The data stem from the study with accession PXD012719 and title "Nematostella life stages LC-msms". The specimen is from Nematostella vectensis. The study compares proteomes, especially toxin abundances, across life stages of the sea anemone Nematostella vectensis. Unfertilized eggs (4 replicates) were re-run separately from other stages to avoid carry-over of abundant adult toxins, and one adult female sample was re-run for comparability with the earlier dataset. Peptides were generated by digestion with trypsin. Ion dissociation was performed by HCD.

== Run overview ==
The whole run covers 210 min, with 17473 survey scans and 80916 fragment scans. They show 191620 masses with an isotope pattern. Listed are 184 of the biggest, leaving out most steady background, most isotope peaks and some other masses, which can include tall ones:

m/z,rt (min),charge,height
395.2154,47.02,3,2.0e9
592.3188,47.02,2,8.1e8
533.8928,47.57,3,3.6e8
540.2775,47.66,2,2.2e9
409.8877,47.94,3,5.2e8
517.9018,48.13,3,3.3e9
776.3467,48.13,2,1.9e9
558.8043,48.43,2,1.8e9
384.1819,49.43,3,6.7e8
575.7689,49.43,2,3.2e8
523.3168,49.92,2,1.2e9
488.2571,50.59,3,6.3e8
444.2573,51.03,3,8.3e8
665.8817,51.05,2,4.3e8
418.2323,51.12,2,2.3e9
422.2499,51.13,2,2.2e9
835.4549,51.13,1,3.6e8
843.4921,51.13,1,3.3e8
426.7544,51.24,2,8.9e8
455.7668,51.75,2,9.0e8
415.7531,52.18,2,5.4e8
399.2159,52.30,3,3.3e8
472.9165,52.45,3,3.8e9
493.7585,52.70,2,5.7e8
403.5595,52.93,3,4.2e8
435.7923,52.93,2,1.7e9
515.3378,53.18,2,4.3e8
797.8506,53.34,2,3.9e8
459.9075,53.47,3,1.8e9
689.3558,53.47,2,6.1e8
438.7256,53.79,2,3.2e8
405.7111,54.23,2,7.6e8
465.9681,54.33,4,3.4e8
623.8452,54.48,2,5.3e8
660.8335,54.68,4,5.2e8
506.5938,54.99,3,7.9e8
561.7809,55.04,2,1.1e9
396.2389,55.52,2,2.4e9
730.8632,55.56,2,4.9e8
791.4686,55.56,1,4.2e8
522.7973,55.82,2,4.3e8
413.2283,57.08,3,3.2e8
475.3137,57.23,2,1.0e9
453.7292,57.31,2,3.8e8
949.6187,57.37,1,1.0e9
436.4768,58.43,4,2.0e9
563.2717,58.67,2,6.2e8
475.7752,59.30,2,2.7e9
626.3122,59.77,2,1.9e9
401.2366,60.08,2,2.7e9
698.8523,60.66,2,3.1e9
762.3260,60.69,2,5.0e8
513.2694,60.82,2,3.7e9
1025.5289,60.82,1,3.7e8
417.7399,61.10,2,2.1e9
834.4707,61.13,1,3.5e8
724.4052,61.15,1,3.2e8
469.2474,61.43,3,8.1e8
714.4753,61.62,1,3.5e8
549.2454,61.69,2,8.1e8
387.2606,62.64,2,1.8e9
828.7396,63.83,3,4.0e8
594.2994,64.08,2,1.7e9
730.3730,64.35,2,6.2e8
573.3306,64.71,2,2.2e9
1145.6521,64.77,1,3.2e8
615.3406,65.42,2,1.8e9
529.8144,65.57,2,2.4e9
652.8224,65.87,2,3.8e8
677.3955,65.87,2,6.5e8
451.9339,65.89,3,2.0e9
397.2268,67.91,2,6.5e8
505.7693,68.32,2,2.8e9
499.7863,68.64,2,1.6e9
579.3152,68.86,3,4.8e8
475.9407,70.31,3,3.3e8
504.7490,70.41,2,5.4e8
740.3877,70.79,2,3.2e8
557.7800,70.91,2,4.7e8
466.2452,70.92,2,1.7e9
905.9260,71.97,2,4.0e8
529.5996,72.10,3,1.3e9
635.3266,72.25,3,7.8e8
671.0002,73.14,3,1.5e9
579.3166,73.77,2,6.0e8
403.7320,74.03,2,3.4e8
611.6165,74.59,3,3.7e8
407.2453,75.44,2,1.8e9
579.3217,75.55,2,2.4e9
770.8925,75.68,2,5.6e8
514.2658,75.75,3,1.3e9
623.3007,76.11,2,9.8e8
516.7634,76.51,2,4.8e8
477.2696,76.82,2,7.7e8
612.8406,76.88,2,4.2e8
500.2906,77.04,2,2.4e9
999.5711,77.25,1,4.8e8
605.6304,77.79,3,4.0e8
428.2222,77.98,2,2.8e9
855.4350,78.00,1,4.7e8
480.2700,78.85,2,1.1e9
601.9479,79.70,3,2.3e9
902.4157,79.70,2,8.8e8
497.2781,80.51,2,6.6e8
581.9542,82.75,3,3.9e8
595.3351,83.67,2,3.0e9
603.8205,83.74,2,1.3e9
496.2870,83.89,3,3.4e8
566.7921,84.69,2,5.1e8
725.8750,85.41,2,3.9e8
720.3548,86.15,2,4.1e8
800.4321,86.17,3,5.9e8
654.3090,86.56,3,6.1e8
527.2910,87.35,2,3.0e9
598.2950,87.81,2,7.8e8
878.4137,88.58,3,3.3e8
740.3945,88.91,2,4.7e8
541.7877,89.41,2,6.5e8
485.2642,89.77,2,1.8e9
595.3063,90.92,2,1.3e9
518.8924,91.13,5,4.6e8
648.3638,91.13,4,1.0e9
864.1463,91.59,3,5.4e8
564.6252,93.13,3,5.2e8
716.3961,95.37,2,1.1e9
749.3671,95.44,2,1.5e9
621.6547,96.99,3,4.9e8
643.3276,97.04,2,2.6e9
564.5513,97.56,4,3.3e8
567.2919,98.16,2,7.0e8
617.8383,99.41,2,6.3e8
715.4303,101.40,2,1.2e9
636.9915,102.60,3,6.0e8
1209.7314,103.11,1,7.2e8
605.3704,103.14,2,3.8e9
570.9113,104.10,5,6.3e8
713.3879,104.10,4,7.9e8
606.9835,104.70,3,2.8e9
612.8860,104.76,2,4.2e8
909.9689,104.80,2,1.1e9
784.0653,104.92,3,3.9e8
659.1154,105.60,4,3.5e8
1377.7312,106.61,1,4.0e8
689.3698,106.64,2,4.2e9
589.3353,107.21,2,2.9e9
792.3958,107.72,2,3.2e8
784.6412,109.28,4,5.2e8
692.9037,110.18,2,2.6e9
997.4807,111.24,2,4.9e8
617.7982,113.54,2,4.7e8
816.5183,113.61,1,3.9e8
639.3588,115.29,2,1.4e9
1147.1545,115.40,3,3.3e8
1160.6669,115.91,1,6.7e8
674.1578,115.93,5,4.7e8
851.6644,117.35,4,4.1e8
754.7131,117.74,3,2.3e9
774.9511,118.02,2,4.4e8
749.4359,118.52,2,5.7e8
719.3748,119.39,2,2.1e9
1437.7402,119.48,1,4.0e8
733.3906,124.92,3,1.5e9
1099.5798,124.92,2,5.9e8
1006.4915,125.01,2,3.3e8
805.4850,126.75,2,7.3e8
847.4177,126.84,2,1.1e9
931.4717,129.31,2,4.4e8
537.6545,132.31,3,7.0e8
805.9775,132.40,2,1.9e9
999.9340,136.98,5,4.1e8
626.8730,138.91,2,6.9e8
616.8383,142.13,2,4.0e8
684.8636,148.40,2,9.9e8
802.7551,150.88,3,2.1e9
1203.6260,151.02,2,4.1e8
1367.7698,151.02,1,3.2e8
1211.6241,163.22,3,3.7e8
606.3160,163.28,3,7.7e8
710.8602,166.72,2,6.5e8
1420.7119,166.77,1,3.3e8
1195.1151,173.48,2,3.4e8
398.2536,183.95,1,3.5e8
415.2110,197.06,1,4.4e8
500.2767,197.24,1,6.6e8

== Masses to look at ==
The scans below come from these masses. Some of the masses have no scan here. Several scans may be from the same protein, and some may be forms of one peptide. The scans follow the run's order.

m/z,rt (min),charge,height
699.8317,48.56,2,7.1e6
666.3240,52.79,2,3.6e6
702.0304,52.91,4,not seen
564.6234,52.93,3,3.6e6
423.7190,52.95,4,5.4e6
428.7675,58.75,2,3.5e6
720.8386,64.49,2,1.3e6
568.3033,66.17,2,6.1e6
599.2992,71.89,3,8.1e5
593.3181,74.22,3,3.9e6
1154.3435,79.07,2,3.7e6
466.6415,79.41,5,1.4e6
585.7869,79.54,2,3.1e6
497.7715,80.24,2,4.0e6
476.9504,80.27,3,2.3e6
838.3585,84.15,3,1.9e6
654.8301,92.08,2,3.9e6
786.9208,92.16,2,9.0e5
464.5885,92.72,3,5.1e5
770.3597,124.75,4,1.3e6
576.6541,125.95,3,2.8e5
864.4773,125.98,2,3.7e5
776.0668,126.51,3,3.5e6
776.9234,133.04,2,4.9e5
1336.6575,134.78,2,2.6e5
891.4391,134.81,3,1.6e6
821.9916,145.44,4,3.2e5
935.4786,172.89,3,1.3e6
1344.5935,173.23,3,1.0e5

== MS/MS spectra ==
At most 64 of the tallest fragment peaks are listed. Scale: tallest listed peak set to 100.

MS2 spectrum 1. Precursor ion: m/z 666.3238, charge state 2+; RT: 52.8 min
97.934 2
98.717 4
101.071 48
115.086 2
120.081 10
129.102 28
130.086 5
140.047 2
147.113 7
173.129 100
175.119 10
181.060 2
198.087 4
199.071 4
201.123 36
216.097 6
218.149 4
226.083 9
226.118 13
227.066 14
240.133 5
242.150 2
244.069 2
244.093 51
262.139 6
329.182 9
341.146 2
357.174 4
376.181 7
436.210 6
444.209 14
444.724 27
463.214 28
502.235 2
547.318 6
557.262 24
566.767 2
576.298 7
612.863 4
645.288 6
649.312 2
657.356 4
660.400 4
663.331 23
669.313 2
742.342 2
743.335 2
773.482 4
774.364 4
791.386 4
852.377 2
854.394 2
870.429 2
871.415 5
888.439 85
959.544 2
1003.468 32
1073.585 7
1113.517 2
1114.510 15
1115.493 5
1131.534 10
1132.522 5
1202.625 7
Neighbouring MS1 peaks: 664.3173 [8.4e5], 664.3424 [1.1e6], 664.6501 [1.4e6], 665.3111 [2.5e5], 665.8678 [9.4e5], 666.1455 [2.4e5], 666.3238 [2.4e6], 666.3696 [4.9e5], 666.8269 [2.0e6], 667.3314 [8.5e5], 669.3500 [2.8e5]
Candidates, best first:
#1 SLQDPQSLSNDK - 99%
Assignments: 147.113 y1, 262.139 y2, 376.181 y3, 463.214 y4, 576.298 y5, 663.331 y6, 791.386 y7, 888.439 y8, 444.724 y8^2, 1003.468 y9, 502.235 y9^2, 1131.534 y10, 201.123 b2, 329.182 b3, 444.209 b4, 669.313 b6, 129.102 y1-18, 130.086 y1-17, 774.364 y7-17, 870.429 y8-18, 871.415 y8-17, 436.210 y8-17^2, 1113.517 y10-18, 557.262 y10-18^2, 173.129 a2, 198.087 QS-18 internal, 216.097 QS internal, 226.118 PQ internal, 242.150 LQ internal, 244.093 QD internal, 341.146 QDP internal, 357.174 LQD internal, 101.071 imm(Q)

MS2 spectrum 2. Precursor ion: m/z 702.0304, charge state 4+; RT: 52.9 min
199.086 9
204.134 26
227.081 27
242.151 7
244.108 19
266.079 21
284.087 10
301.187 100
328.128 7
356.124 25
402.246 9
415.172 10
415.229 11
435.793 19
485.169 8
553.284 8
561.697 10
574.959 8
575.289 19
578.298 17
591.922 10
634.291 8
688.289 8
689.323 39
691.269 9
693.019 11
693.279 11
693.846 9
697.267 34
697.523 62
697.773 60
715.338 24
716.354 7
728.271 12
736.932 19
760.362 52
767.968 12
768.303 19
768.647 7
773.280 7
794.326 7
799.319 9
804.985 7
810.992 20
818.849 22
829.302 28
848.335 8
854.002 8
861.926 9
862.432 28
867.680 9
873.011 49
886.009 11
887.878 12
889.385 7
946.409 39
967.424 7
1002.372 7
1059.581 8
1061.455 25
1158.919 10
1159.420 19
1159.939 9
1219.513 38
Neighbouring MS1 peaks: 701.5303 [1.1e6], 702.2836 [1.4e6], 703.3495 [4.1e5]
Candidates, best first:
#1 WGEEC[Carbamidomethyl]AC[Carbamidomethyl]HHGGFFTC[Carbamidomethyl]HDHYNPGK picked at isotope +2 - 99%
Assignments: 204.134 y2, 301.187 y3, 415.229 y4, 578.298 y5, 688.289 y11^2, 818.849 y14^2, 591.922 y15^3, 767.968 y19^3, 810.992 y20^3, 854.002 y21^3, 873.011 y22^3, 244.108 b2, 697.267 p-17^4, 415.172 HYN internal, 697.523 p-17^4 isotope, 697.773 p-17^4 2nd isotope, 768.303 y19^3 isotope

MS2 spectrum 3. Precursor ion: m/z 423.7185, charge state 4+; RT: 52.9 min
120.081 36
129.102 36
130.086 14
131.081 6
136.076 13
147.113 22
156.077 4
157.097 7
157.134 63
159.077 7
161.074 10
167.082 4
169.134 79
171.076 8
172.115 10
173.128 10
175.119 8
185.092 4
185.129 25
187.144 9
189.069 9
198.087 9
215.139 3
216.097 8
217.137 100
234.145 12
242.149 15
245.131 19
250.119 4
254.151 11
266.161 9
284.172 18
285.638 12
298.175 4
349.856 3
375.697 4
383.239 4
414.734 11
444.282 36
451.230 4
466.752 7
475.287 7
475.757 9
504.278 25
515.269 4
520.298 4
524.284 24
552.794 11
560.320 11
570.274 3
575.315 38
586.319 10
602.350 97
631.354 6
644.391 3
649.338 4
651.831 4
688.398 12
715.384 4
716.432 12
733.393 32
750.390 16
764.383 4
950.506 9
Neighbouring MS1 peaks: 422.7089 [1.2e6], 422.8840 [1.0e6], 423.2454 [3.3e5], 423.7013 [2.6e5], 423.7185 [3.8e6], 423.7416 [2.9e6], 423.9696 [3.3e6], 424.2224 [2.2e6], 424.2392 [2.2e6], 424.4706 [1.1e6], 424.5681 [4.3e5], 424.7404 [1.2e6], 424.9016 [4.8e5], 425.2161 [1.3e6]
Candidates, best first:
#1 ALGMNTGPSLTEHVHK - 99%
Assignments: 147.113 y1, 284.172 y2, 383.239 y3, 520.298 y4, 649.338 y5, 750.390 y6, 375.697 y6^2, 950.506 y8, 475.757 y8^2, 524.284 y9^2, 349.856 y9^3, 552.794 y10^2, 185.129 b2, 242.149 b3, 129.102 y1-18, 130.086 y1-17, 266.161 y2-18, 466.752 y8-18^2, 651.831 y12-17^2, 570.274 b6-18, 157.134 a2, 298.175 PSL internal

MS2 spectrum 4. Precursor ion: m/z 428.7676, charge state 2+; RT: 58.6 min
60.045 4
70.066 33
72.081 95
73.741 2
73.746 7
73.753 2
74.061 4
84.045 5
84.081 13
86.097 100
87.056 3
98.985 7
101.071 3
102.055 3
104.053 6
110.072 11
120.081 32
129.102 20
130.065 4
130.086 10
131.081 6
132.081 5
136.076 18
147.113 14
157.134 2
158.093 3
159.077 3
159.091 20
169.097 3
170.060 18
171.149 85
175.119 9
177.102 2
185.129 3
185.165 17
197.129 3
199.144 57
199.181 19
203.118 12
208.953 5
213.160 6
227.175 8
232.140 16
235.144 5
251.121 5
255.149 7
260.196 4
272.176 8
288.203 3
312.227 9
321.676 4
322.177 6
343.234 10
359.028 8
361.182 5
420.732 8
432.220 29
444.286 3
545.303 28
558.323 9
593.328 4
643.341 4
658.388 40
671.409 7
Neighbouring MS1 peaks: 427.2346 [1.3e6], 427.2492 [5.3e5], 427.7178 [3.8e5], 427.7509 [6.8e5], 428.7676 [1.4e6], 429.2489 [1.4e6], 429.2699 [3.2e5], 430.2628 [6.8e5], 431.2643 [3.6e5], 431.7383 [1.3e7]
Candidates, best first:
#1 VVLELAGR - 25%
Assignments: 175.119 y1, 232.140 y2, 545.303 y5, 658.388 y6, 199.144 b2, 312.227 b3, 158.093 y1-17, 171.149 a2, 157.134 LA-28 internal, 185.129 LA internal, 185.165 VL-28 internal, 213.160 VL internal, 72.081 imm(V), 84.045 imm(E-18), 86.097 imm(L/I), 102.055 imm(E)

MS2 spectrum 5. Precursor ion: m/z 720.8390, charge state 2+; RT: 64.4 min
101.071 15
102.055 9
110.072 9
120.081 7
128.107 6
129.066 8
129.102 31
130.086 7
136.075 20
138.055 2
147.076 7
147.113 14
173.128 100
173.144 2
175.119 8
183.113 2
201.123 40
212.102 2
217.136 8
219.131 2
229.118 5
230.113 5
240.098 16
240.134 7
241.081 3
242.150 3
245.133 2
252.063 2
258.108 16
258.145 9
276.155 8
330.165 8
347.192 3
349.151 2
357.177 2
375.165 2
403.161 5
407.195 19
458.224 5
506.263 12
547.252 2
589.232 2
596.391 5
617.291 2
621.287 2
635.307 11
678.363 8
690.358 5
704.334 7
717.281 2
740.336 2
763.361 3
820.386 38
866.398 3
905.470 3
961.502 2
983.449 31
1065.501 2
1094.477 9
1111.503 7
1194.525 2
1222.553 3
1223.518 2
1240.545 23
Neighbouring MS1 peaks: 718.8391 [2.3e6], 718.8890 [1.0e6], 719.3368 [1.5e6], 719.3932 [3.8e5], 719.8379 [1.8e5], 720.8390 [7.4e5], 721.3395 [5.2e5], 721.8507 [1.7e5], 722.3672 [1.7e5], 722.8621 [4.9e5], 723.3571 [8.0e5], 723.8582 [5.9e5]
Candidates, best first:
#1 TVEQYGQEVMEK - 99%
Assignments: 147.113 y1, 276.155 y2, 407.195 y3, 506.263 y4, 635.307 y5, 763.361 y6, 820.386 y7, 983.449 y8, 1111.503 y9, 1240.545 y10, 201.123 b2, 330.165 b3, 458.224 b4, 621.287 b5, 129.102 y1-18, 130.086 y1-17, 258.145 y2-18, 617.291 y5-18, 1094.477 y9-17, 547.252 y9-18^2, 1223.518 y10-17, 183.113 b2-18, 173.128 a2, 229.118 VE internal, 230.113 EQ-28 internal, 240.098 EQ-18 internal, 258.108 EQ internal, 349.151 QYG internal, 357.177 VEQ internal, 101.071 imm(Q), 102.055 imm(E), 136.075 imm(Y)

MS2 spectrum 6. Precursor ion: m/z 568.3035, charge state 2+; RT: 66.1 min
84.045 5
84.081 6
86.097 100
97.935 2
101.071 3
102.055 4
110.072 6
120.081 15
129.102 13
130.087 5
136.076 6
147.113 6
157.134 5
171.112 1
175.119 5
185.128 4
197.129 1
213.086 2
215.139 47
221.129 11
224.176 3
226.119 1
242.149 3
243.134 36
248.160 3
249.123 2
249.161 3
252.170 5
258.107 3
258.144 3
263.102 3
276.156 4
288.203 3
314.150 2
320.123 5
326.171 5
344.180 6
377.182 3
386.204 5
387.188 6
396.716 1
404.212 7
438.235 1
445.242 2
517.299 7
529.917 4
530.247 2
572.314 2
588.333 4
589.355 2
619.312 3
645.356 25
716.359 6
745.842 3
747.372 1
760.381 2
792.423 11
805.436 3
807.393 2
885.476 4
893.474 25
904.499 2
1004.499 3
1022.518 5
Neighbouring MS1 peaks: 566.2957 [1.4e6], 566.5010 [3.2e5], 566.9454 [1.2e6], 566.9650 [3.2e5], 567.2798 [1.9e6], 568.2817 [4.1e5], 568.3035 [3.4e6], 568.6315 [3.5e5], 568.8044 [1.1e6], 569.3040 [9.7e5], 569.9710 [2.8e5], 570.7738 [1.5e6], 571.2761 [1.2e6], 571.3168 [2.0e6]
Candidates, best first:
#1 IETFGAIQEK - 99%
Assignments: 147.113 y1, 276.156 y2, 404.212 y3, 517.299 y4, 588.333 y5, 645.356 y6, 792.423 y7, 396.716 y7^2, 893.474 y8, 1022.518 y9, 243.134 b2, 344.180 b3, 619.312 b6, 129.102 y1-18, 130.087 y1-17, 258.144 y2-18, 386.204 y3-18, 387.188 y3-17, 438.235 y8-18^2, 1004.499 y9-18, 326.171 b3-18, 215.139 a2, 157.134 AI-28 internal, 185.128 AI internal, 221.129 TF-28 internal, 242.149 IQ internal, 249.123 TF internal, 258.107 QE internal, 377.182 TFGA internal, 84.045 imm(E-18), 84.081 imm(K-17), 86.097 imm(L/I), 101.071 imm(Q), 102.055 imm(E), 120.081 imm(F)

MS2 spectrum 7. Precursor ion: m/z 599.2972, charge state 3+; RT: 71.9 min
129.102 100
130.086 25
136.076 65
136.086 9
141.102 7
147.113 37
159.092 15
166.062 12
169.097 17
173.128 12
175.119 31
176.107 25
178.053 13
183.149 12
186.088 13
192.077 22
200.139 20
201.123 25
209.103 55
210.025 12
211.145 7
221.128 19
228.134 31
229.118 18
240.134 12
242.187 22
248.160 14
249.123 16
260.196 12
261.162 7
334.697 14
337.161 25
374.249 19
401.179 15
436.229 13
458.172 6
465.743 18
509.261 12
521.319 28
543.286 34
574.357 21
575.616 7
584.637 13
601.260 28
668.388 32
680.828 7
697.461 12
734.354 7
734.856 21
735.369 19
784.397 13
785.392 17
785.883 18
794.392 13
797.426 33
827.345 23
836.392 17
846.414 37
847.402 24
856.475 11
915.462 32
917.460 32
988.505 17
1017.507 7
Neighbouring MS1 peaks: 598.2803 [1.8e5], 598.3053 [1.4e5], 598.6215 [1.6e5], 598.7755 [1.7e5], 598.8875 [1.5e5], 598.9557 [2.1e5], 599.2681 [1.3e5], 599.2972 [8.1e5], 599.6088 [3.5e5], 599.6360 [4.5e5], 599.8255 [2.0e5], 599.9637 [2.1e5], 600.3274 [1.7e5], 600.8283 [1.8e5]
Candidates, best first:
#1 AHQVVEDGYEFFAKR - 99%
Assignments: 175.119 y1, 374.249 y3, 521.319 y4, 261.162 y4^2, 668.388 y5, 334.697 y5^2, 797.426 y6, 1017.507 y8, 509.261 y8^2, 680.828 y11^2, 794.392 y13^2, 575.616 y14^3, 209.103 b2, 337.161 b3, 436.229 b4, 836.392 b8, 785.392 y13-18^2, 785.883 y13-17^2, 136.076 imm(Y)

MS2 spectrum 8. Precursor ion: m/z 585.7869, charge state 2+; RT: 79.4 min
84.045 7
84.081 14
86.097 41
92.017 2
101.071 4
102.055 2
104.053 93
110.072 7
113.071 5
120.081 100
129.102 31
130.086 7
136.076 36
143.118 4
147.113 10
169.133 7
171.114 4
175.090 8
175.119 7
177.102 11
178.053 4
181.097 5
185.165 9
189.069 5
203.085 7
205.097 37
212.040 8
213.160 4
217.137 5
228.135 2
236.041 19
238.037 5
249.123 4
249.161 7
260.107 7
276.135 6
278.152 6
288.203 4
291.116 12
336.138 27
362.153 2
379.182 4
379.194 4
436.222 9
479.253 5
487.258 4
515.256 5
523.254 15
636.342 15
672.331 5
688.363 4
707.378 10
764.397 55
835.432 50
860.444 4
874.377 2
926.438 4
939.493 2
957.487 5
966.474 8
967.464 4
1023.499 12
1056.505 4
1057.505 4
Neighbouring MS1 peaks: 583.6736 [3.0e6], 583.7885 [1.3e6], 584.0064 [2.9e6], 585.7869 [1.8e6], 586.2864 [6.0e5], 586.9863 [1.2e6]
Candidates, best first:
#1 FGMAGALSGTMK - 99%
Assignments: 147.113 y1, 278.152 y2, 436.222 y4, 523.254 y5, 636.342 y6, 707.378 y7, 764.397 y8, 835.432 y9, 966.474 y10, 1023.499 y11, 205.097 b2, 336.138 b3, 129.102 y1-18, 130.086 y1-17, 177.102 a2, 175.090 MA-28 internal, 189.069 GM internal, 203.085 MA internal, 260.107 GMA internal, 84.081 imm(K-17), 86.097 imm(L/I), 104.053 imm(M), 120.081 imm(F)

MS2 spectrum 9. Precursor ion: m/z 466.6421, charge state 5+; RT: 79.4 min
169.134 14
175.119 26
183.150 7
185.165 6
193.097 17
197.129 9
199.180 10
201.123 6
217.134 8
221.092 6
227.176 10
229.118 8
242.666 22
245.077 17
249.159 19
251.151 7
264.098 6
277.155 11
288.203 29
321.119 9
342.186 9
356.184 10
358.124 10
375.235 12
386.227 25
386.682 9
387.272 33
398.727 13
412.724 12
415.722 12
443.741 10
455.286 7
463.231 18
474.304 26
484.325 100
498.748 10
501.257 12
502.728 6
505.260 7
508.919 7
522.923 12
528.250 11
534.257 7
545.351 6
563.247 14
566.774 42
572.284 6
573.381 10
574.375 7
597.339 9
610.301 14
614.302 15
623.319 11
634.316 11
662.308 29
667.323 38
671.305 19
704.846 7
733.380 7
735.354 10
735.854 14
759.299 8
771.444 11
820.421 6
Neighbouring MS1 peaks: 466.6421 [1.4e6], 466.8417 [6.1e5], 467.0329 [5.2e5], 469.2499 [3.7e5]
Candidates, best first: unknown

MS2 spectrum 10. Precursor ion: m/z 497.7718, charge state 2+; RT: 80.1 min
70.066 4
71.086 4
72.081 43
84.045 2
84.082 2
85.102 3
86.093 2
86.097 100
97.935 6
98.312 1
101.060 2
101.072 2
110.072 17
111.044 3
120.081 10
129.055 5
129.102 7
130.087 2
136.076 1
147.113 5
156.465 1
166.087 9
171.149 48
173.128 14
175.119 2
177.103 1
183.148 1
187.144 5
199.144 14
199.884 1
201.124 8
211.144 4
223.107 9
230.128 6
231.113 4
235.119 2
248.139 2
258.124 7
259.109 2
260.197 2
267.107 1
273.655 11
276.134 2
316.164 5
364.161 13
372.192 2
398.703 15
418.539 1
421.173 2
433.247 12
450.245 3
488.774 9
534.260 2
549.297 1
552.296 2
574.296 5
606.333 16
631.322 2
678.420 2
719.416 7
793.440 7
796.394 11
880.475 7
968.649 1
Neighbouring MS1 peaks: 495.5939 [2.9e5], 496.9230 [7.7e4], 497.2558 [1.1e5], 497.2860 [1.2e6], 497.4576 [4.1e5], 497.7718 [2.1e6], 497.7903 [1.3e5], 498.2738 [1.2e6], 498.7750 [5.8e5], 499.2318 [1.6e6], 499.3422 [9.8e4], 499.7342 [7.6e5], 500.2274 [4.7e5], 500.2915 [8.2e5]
Candidates, best first:
#1 VVPEHPLGF - 80%
Assignments: 166.087 y1, 223.107 y2, 433.247 y4, 796.394 y7, 398.703 y7^2, 199.144 b2, 171.149 a2, 488.774 p-18^2, 183.148 PL-28 internal, 211.144 PL internal, 235.119 HP internal, 267.107 EH internal, 364.161 PEH internal, 574.296 PEHPL internal, 631.322 PEHPLG internal, 70.066 imm(P), 72.081 imm(V), 84.045 imm(E-18), 86.097 imm(L/I), 110.072 imm(H), 120.081 imm(F)

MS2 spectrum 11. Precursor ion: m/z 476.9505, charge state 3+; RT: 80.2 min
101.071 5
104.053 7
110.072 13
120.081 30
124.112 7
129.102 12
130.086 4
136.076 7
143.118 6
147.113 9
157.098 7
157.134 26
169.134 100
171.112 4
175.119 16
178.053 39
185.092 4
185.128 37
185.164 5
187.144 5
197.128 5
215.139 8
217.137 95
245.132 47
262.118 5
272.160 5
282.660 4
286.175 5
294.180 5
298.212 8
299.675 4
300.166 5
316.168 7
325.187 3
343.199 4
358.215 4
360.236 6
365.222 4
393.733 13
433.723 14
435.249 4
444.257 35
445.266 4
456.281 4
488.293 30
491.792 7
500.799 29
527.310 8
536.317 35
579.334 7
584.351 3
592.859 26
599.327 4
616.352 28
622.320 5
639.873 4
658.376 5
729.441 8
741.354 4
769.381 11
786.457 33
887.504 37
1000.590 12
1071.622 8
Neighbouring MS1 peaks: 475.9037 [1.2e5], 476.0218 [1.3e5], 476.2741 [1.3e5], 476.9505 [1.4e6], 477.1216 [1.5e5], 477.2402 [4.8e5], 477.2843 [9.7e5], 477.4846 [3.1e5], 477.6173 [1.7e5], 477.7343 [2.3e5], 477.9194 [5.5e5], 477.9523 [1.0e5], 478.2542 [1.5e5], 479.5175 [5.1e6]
Candidates, best first:
#1 LMIALTGLQGAGKR - 99%
Assignments: 175.119 y1, 360.236 y3, 488.293 y5, 616.352 y6, 729.441 y7, 365.222 y7^2, 786.457 y8, 393.733 y8^2, 887.504 y9, 444.257 y9^2, 1000.590 y10, 500.799 y10^2, 1071.622 y11, 536.317 y11^2, 592.859 y12^2, 658.376 y13^2, 245.132 b2, 358.215 b3, 599.327 y6-17, 300.166 y6-17^2, 435.249 y9-18^2, 491.792 y10-18^2, 527.310 y11-18^2, 584.351 y12-17^2, 217.137 a2, 143.118 GL-28 internal, 157.134 IA-28 internal, 171.112 GL internal, 185.128 IA internal, 187.144 LT-28 internal, 197.128 LT-18 internal, 215.139 LT internal, 272.160 LTG internal, 286.175 ALT internal, 298.212 IAL internal, 316.168 MIA internal, 343.199 ALTG internal, 101.071 imm(Q), 104.053 imm(M)

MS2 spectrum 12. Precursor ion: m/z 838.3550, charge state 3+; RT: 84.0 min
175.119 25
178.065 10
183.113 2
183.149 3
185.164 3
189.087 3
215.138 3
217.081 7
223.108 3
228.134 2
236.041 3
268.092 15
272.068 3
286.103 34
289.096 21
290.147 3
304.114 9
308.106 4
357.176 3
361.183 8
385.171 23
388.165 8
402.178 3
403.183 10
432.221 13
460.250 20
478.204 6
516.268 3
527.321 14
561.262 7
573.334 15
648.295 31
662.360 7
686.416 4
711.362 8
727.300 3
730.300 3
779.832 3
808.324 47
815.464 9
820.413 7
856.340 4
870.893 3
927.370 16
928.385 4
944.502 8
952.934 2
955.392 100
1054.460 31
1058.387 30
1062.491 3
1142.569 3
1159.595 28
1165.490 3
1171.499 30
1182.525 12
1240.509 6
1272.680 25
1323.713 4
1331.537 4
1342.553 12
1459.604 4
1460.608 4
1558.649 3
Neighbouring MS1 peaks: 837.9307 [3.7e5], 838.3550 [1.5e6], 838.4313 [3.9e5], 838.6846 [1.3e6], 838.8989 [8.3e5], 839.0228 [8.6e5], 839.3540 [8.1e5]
Candidates, best first:
#1 GSETSQHEAMIC[Carbamidomethyl]QVFC[Carbamidomethyl]SEAADR - 99%
Assignments: 175.119 y1, 290.147 y2, 361.183 y3, 432.221 y4, 561.262 y5, 648.295 y6, 808.324 y7, 955.392 y8, 478.204 y8^2, 1054.460 y9, 1182.525 y10, 1342.553 y11, 727.300 b7, 856.340 b8, 927.370 b9, 1171.499 b11, 1331.537 b12, 1459.604 b13, 730.300 b13^2, 1558.649 b14, 779.832 b14^2, 1165.490 y10-17, 189.087 TS internal, 217.081 SE internal, 228.134 QV internal, 289.096 C[Carbamidomethyl]Q internal, 308.106 FC[Carbamidomethyl] internal, 388.165 C[Carbamidomethyl]QV internal, 402.178 IC[Carbamidomethyl]Q internal, 1460.608 b13 isotope

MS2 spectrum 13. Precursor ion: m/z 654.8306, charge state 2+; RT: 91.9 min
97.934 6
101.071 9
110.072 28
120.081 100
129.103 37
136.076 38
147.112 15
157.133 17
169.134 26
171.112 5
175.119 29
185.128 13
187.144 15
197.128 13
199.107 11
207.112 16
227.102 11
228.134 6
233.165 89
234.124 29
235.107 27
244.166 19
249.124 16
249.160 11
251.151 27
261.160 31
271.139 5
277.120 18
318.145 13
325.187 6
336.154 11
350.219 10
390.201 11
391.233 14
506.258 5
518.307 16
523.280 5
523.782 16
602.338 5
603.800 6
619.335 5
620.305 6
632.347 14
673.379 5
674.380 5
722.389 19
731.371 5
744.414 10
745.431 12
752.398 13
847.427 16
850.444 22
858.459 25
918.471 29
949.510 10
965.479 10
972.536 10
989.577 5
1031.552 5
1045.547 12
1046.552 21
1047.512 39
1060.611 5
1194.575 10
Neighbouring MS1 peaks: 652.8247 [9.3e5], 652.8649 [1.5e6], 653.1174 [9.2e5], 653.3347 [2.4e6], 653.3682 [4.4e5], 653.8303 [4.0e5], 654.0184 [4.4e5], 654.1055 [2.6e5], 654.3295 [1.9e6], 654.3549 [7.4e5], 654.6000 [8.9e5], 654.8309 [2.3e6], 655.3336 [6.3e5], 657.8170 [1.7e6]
Candidates, best first:
#1 IFEANLNDFPK picked at isotope +1 - 90%
Assignments: 147.112 y1, 244.166 y2, 391.233 y3, 506.258 y4, 620.305 y5, 847.427 y7, 918.471 y8, 1047.512 y9, 1194.575 y10, 261.160 b2, 390.201 b3, 129.103 y1-18, 233.165 a2, 120.081 imm(F)

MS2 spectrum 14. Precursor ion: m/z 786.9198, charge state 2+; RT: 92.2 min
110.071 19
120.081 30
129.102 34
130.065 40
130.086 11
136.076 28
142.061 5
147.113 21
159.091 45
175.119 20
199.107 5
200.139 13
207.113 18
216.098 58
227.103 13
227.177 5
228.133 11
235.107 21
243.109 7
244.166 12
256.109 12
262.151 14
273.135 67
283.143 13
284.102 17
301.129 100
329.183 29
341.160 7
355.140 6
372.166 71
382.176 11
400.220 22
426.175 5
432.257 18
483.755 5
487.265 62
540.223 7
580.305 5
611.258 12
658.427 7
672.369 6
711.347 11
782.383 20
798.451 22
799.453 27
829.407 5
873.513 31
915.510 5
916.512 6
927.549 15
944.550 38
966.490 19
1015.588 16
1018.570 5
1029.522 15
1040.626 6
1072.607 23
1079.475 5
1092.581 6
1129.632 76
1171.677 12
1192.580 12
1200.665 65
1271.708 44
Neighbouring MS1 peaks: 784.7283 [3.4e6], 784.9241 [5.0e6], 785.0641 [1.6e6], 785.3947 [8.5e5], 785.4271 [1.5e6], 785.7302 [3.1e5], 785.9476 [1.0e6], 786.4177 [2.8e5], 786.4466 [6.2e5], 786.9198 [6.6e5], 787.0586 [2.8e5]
Candidates, best first:
#1 NWAAGGAASGALIGISR picked at isotope +1 - 99%
Assignments: 175.119 y1, 262.151 y2, 432.257 y4, 658.427 y6, 873.513 y9, 944.550 y10, 1015.588 y11, 1072.607 y12, 1129.632 y13, 1200.665 y14, 1271.708 y15, 301.129 b2, 372.166 b3, 284.102 b2-17, 355.140 b3-17, 426.175 b4-17, 540.223 b6-17, 611.258 b7-17, 273.135 a2, 216.098 ASG internal, 227.177 LI internal, 329.183 SGAL internal, 159.091 imm(W)

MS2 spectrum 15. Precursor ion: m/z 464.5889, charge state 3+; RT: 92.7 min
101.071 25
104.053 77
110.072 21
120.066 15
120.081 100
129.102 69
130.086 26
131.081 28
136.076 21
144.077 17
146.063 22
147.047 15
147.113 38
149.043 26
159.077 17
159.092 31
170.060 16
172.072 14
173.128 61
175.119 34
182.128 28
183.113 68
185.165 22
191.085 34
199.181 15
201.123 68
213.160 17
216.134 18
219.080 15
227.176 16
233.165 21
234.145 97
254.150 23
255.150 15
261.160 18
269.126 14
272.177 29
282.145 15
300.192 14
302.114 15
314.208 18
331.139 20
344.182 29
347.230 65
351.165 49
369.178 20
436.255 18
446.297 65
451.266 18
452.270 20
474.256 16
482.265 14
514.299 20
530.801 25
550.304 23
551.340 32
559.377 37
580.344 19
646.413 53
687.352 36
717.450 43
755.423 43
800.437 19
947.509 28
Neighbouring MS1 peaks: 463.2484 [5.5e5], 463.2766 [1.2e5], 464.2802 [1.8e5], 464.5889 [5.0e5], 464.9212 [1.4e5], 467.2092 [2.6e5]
Candidates, best first:
#1 MSLLFLHGQAFK - 99%
Assignments: 147.113 y1, 183.113 y3^2, 550.304 y5, 687.352 y6, 344.182 y6^2, 800.437 y7, 947.509 y8, 474.256 y8^2, 530.801 y9^2, 219.080 b2, 129.102 y1-18, 130.086 y1-17, 191.085 a2, 314.208 SLL internal, 101.071 imm(Q), 104.053 imm(M), 110.072 imm(H), 120.081 imm(F)

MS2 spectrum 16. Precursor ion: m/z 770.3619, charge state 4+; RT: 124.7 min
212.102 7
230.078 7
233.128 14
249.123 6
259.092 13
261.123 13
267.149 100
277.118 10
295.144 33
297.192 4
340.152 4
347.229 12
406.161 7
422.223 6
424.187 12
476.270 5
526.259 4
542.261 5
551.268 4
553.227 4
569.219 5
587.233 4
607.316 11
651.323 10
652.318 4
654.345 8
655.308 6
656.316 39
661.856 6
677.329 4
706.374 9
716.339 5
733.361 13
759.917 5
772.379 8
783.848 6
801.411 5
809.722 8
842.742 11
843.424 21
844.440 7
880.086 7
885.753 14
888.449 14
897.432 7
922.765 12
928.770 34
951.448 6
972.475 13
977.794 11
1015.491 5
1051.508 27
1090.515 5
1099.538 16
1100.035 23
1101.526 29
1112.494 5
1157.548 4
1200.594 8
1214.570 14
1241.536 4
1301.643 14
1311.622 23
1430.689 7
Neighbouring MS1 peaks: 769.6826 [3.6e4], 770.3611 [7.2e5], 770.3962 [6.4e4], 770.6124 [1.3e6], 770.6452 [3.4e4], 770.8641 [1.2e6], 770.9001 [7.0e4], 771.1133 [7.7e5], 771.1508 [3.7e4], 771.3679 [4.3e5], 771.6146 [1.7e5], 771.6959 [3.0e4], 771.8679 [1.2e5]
Candidates, best first:
#1 FFEEVNDPAKNDELETVEEHVMESLK - 99%
Assignments: 347.229 y3, 476.270 y4, 607.316 y5, 706.374 y6, 422.223 y7^2, 972.475 y8, 1101.526 y9, 551.268 y9^2, 1200.594 y10, 1301.643 y11, 651.323 y11^2, 1430.689 y12, 772.379 y13^2, 951.448 y16^2, 1015.491 y17^2, 677.329 y17^3, 1099.538 y19^2, 733.361 y19^3, 809.722 y21^3, 842.742 y22^3, 885.753 y23^3, 928.770 y24^3, 977.794 y25^3, 295.144 b2, 424.187 b3, 553.227 b4, 542.261 y9-18^2, 1090.515 y19-18^2, 267.149 a2, 230.078 ND internal, 249.123 FE-28 internal, 259.092 EE internal, 277.118 FE internal, 297.192 PAK internal, 406.161 FEE internal, 526.259 PAKND internal, 655.308 PAKNDE internal, 1100.035 y19^2 isotope

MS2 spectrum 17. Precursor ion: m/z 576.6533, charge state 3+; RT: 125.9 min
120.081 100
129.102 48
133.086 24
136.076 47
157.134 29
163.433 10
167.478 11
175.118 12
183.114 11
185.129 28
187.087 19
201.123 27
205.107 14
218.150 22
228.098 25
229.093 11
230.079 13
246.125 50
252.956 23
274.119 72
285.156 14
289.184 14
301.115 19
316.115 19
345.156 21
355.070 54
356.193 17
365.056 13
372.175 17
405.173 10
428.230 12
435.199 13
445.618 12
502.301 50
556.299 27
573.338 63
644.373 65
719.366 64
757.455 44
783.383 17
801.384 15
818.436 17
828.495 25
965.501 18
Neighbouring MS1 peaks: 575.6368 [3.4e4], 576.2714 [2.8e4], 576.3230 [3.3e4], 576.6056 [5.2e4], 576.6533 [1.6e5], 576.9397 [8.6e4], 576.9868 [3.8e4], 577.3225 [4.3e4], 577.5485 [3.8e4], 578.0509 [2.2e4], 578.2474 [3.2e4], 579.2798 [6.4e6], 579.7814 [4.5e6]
Candidates, best first:
#1 SWALGSGAAVALAAAAAAAK - 99%
Assignments: 218.150 y2, 289.184 y3, 502.301 y6, 573.338 y7, 644.373 y8, 757.455 y9, 828.495 y10, 274.119 b2, 345.156 b3, 801.384 b9, 129.102 y1-18, 201.123 y2-17, 783.383 b9-18, 246.125 a2, 157.134 AL-28 internal, 185.129 AL internal, 285.156 AAAA internal, 428.230 WALG internal

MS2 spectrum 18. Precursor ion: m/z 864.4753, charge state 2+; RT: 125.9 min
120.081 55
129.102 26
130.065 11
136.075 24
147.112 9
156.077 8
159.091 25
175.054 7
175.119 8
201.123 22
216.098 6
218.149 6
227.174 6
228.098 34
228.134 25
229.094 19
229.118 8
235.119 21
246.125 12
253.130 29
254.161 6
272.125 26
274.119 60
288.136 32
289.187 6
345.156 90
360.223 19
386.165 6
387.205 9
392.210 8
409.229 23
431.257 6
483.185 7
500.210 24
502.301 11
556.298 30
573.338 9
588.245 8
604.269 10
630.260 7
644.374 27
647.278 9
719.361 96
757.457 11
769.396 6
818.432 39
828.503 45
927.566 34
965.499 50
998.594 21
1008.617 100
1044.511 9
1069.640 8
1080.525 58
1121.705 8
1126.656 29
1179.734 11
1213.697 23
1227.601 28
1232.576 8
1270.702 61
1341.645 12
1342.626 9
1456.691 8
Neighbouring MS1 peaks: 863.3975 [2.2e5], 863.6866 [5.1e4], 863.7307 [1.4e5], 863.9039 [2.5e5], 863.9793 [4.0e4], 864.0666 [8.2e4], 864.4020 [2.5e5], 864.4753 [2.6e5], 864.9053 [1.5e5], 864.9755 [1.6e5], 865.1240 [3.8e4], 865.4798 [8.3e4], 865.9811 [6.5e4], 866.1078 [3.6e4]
The same neutral mass as scan 17, in a different charge state and at about the same time. The peaks in common include that scan's b3, y2, y3, y6, y7, y8, y9 and y10.
Candidates, best first:
#1 SWALGSGAAVALAAAAAAAK - 99%
Assignments: 147.112 y1, 218.149 y2, 289.187 y3, 360.223 y4, 431.257 y5, 502.301 y6, 573.338 y7, 644.374 y8, 757.457 y9, 828.503 y10, 927.566 y11, 998.594 y12, 1069.640 y13, 1126.656 y14, 1213.697 y15, 1270.702 y16, 274.119 b2, 345.156 b3, 129.102 y1-18, 201.123 y2-17, 246.125 a2, 216.098 SGA internal, 159.091 imm(W)

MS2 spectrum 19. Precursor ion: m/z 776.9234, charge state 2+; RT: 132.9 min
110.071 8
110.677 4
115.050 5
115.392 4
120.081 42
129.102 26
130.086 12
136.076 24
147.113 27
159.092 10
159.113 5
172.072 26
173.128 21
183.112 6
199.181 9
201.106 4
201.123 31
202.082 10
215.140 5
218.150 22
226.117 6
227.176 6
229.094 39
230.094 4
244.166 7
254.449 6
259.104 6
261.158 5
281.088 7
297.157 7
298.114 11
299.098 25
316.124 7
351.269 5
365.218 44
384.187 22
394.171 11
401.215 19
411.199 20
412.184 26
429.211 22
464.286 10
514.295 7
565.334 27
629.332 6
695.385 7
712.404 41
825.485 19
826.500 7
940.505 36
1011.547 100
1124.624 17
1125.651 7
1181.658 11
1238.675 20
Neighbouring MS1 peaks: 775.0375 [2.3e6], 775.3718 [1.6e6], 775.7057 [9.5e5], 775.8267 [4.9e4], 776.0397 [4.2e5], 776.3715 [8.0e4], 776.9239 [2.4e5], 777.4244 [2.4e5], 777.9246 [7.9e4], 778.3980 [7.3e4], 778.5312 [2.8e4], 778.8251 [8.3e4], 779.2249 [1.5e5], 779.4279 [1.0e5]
Candidates, best first:
#1 ISNGGIADIFTVFAK - 99%
Assignments: 147.113 y1, 218.150 y2, 365.218 y3, 464.286 y4, 565.334 y5, 712.404 y6, 825.485 y7, 940.505 y8, 1011.547 y9, 1124.624 y10, 1181.658 y11, 1238.675 y12, 201.123 b2, 429.211 b5, 129.102 y1-18, 130.086 y1-17, 183.112 b2-18, 297.157 b3-18, 411.199 b5-18, 412.184 b5-17, 173.128 a2, 401.215 a5, 115.050 GG internal, 172.072 NG internal, 202.082 SN internal, 229.094 NGG internal, 259.104 SNG internal, 261.158 IF internal, 316.124 SNGG internal, 120.081 imm(F)

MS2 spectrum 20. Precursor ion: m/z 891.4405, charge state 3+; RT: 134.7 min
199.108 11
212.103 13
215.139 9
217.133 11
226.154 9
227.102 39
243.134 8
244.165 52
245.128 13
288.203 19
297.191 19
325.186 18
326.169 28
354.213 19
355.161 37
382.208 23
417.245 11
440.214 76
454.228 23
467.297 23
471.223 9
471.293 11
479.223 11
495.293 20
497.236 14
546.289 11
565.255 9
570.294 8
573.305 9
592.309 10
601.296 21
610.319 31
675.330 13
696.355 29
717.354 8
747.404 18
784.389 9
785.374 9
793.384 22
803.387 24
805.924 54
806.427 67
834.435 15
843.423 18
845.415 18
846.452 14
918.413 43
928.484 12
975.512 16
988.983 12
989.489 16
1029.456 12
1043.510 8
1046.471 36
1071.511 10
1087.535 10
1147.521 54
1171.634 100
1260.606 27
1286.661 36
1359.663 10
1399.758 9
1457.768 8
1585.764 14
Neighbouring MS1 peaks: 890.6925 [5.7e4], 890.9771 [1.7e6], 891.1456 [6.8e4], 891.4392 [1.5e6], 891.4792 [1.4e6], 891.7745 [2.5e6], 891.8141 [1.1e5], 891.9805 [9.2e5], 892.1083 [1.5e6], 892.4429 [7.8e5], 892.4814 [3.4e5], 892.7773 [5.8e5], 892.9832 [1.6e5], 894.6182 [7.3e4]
Candidates, best first:
#1 LEPEQVFPFPEVLTQDQEEELR - 99%
Assignments: 288.203 y2, 417.245 y3, 546.289 y4, 675.330 y5, 803.387 y6, 918.413 y7, 1046.471 y8, 1147.521 y9, 1260.606 y10, 1359.663 y11, 1585.764 y13, 793.384 y13^2, 988.983 y16^2, 243.134 b2, 696.355 b6, 843.423 b7, 1087.535 b9, 785.374 y6-18, 1029.456 y8-17, 565.255 y9-18^2, 784.389 y13-18^2, 215.139 a2, 326.169 PEV internal, 355.161 PEQ internal, 454.228 PEQV internal, 471.223 PFPE internal, 570.294 PFPEV internal, 601.296 PEQVF internal, 989.489 y16^2 isotope

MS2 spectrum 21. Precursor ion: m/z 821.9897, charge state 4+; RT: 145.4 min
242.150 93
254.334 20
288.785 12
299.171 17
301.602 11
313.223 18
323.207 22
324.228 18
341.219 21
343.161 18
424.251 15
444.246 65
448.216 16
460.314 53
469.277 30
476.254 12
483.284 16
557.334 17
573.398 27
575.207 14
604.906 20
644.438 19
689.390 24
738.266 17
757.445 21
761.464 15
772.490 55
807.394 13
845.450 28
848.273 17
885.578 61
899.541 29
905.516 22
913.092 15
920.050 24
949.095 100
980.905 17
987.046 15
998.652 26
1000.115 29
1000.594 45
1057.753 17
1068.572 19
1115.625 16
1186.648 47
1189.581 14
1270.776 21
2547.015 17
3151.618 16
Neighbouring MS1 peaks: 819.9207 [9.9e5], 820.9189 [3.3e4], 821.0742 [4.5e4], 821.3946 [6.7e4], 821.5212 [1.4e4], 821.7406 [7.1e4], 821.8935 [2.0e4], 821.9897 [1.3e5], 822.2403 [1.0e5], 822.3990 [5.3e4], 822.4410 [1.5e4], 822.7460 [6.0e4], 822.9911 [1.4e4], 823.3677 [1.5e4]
Candidates, best first:
#1 GAIVGALYGSAAAALTPPKPAPTPLILQALTIVK picked at isotope +1 - 90%
Assignments: 460.314 y4, 573.398 y5, 644.438 y6, 772.490 y7, 885.578 y8, 998.652 y9, 604.906 y11^2, 949.095 y18^2, 242.150 b3, 341.219 b4, 469.277 b6, 323.207 b4-18, 313.223 a4, 324.228 PLI internal

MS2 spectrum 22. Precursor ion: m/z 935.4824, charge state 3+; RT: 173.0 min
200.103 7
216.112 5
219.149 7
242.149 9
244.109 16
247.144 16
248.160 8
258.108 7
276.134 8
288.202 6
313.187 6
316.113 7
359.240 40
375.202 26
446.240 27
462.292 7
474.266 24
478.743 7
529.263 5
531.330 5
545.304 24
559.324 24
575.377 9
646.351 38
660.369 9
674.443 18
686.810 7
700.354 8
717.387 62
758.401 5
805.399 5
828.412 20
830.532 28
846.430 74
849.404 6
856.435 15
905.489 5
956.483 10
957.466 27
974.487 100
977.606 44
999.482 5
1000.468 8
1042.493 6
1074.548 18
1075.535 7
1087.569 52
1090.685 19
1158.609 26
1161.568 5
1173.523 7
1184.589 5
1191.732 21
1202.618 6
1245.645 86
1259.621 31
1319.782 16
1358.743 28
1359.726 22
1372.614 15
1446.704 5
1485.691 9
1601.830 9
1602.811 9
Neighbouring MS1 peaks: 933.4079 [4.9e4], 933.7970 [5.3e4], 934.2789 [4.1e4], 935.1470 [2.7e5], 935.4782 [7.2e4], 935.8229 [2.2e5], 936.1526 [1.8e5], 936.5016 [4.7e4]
Candidates, best first:
#1 W[Oxidation]ISAIQVC[Carbamidomethyl]TGKWISAIQEATADALR - 25%
#2 WISAIQVC[Carbamidomethyl]TGKW[Oxidation]ISAIQEATADALR - 20%
Too few site-determining ions to place the modification firmly.
Assignments, assuming the first: 288.202 y2, 359.240 y3, 474.266 y4, 545.304 y5, 646.351 y6, 717.387 y7, 846.430 y8, 1087.569 y10, 1158.609 y11, 1245.645 y12, 1358.743 y13, 974.487 b8, 1075.535 b9, 1446.704 b12, 700.354 y7-17, 828.412 y8-18, 478.743 y9-18^2, 375.202 a3, 242.149 IQ internal, 258.108 QE internal, 313.187 AIQ internal

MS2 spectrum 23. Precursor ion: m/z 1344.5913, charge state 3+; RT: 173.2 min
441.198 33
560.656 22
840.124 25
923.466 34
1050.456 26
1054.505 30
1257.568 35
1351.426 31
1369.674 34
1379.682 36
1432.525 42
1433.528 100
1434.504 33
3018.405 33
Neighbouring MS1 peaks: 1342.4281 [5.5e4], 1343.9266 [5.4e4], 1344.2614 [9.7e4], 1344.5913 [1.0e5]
Candidates, best first:
#1 C[Carbamidomethyl]DIIHDC[Carbamidomethyl]GESMNPEVDVGQVEGAFIMAMGYWLQEK picked at isotope +3 - 35%
#2 C[Carbamidomethyl]DIIHDC[Carbamidomethyl]GESMN[Deamidated]PEVDVGQVEGAFIMAMGYWLQEK picked at isotope +2 - 15%
#3 C[Carbamidomethyl]DIIHDC[Carbamidomethyl]GESMNPEVDVGQ[Deamidated]VEGAFIMAMGYWLQEK picked at isotope +2 - 10%
Either deamidation, or the instrument picked a heavier isotope.
Assignments, assuming the first: 923.466 y7, 1054.505 y8, 1369.674 y11, 1432.525 b12, 441.198 PEVD internal, 1433.528 b12 isotope

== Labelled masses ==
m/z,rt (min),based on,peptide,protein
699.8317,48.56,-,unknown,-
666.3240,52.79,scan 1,SLQDPQSLSNDK,"Very long-chain specific acyl-CoA dehydrogenase, mitochondrial (A7SA87)"
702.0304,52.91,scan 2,WGEEC[Carbamidomethyl]AC[Carbamidomethyl]HHGGFFTC[Carbamidomethyl]HDHYNPGK picked at isotope +2,alpha-L-fucosidase (A7RGT0)
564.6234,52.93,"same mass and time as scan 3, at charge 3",ALGMNTGPSLTEHVHK,"Very long-chain specific acyl-CoA dehydrogenase, mitochondrial (A7SA87)"
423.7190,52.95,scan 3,ALGMNTGPSLTEHVHK,"Very long-chain specific acyl-CoA dehydrogenase, mitochondrial (A7SA87)"
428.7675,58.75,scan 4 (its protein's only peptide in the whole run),VVLELAGR (only a guess),"DED domain-containing protein (A7SWS8), if the peptide is right (rests on one peptide)"
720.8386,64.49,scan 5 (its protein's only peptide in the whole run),TVEQYGQEVMEK,RING-type domain-containing protein (A7SHJ1) (rests on one peptide)
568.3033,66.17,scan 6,IETFGAIQEK,"Very long-chain specific acyl-CoA dehydrogenase, mitochondrial (A7SA87)"
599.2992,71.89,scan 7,AHQVVEDGYEFFAKR,Serine/threonine-protein phosphatase (A7RVJ0)
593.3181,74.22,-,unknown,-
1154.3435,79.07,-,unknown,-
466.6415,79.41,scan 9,unknown,-
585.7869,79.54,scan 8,FGMAGALSGTMK,"Very long-chain specific acyl-CoA dehydrogenase, mitochondrial (A7SA87)"
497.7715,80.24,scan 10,VVPEHPLGF (uncertain),"Very long-chain specific acyl-CoA dehydrogenase, mitochondrial (A7SA87), if the peptide is right"
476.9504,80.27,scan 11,LMIALTGLQGAGKR,"Very long-chain specific acyl-CoA dehydrogenase, mitochondrial (A7SA87)"
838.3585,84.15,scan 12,GSETSQHEAMIC[Carbamidomethyl]QVFC[Carbamidomethyl]SEAADR,"Very long-chain specific acyl-CoA dehydrogenase, mitochondrial (A7SA87)"
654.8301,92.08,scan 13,IFEANLNDFPK picked at isotope +1,Uncharacterized protein (A7RZU7)
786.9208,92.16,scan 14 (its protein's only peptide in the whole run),NWAAGGAASGALIGISR picked at isotope +1,NADH dehydrogenase [ubiquinone] 1 alpha subcomplex subunit 11 (A7SS25) (rests on one peptide)
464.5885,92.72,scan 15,MSLLFLHGQAFK,Protein ABHD14A (A7SQ73)
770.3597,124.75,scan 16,FFEEVNDPAKNDELETVEEHVMESLK,"Very long-chain specific acyl-CoA dehydrogenase, mitochondrial (A7SA87)"
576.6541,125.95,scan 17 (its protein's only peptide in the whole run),SWALGSGAAVALAAAAAAAK,NADH dehydrogenase [ubiquinone] 1 alpha subcomplex subunit 11 (A7SS25) (rests on one peptide)
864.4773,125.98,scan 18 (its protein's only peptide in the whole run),SWALGSGAAVALAAAAAAAK,NADH dehydrogenase [ubiquinone] 1 alpha subcomplex subunit 11 (A7SS25) (rests on one peptide)
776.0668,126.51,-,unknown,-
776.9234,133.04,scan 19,ISNGGIADIFTVFAK,"Very long-chain specific acyl-CoA dehydrogenase, mitochondrial (A7SA87)"
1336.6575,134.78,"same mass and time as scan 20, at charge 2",LEPEQVFPFPEVLTQDQEEELR,"Very long-chain specific acyl-CoA dehydrogenase, mitochondrial (A7SA87)"
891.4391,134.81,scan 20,LEPEQVFPFPEVLTQDQEEELR,"Very long-chain specific acyl-CoA dehydrogenase, mitochondrial (A7SA87)"
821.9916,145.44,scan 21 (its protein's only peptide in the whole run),GAIVGALYGSAAAALTPPKPAPTPLILQALTIVK picked at isotope +1,NADH dehydrogenase [ubiquinone] 1 alpha subcomplex subunit 11 (A7SS25) (rests on one peptide)
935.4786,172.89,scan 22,W[Oxidation]ISAIQVC[Carbamidomethyl]TGKWISAIQEATADALR (only a guess),"Uncharacterized protein (A7RZU7), if the peptide is right"
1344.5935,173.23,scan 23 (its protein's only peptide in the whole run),C[Carbamidomethyl]DIIHDC[Carbamidomethyl]GESMNPEVDVGQVEGAFIMAMGYWLQEK picked at isotope +3 (only a guess),"Aldehyde oxidase/xanthine dehydrogenase second molybdopterin binding domain-containing protein (A7SYC2), if the peptide is right (rests on one peptide)"

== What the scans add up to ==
- Scans 1, 3, 6, 8, 11, 12, 16, 19 and 20: 9 peptides of Very long-chain specific acyl-CoA dehydrogenase, mitochondrial (NEMVEDRAFT_v1g226991, A7SA87). These scans cover residues 8-29, 38-63, 176-190, 268-279, 299-308, 396-409, 438-453, 518-539 and 546-557 of its 580 residues. Scan 10 may belong here too.
- Scans 14, 17, 18 and 21: 3 peptides of NADH dehydrogenase [ubiquinone] 1 alpha subcomplex subunit 11 (NEMVEDRAFT_v1g247045, A7SS25). These scans cover residues 28-61, 92-108 and 110-129 of its 145 residues.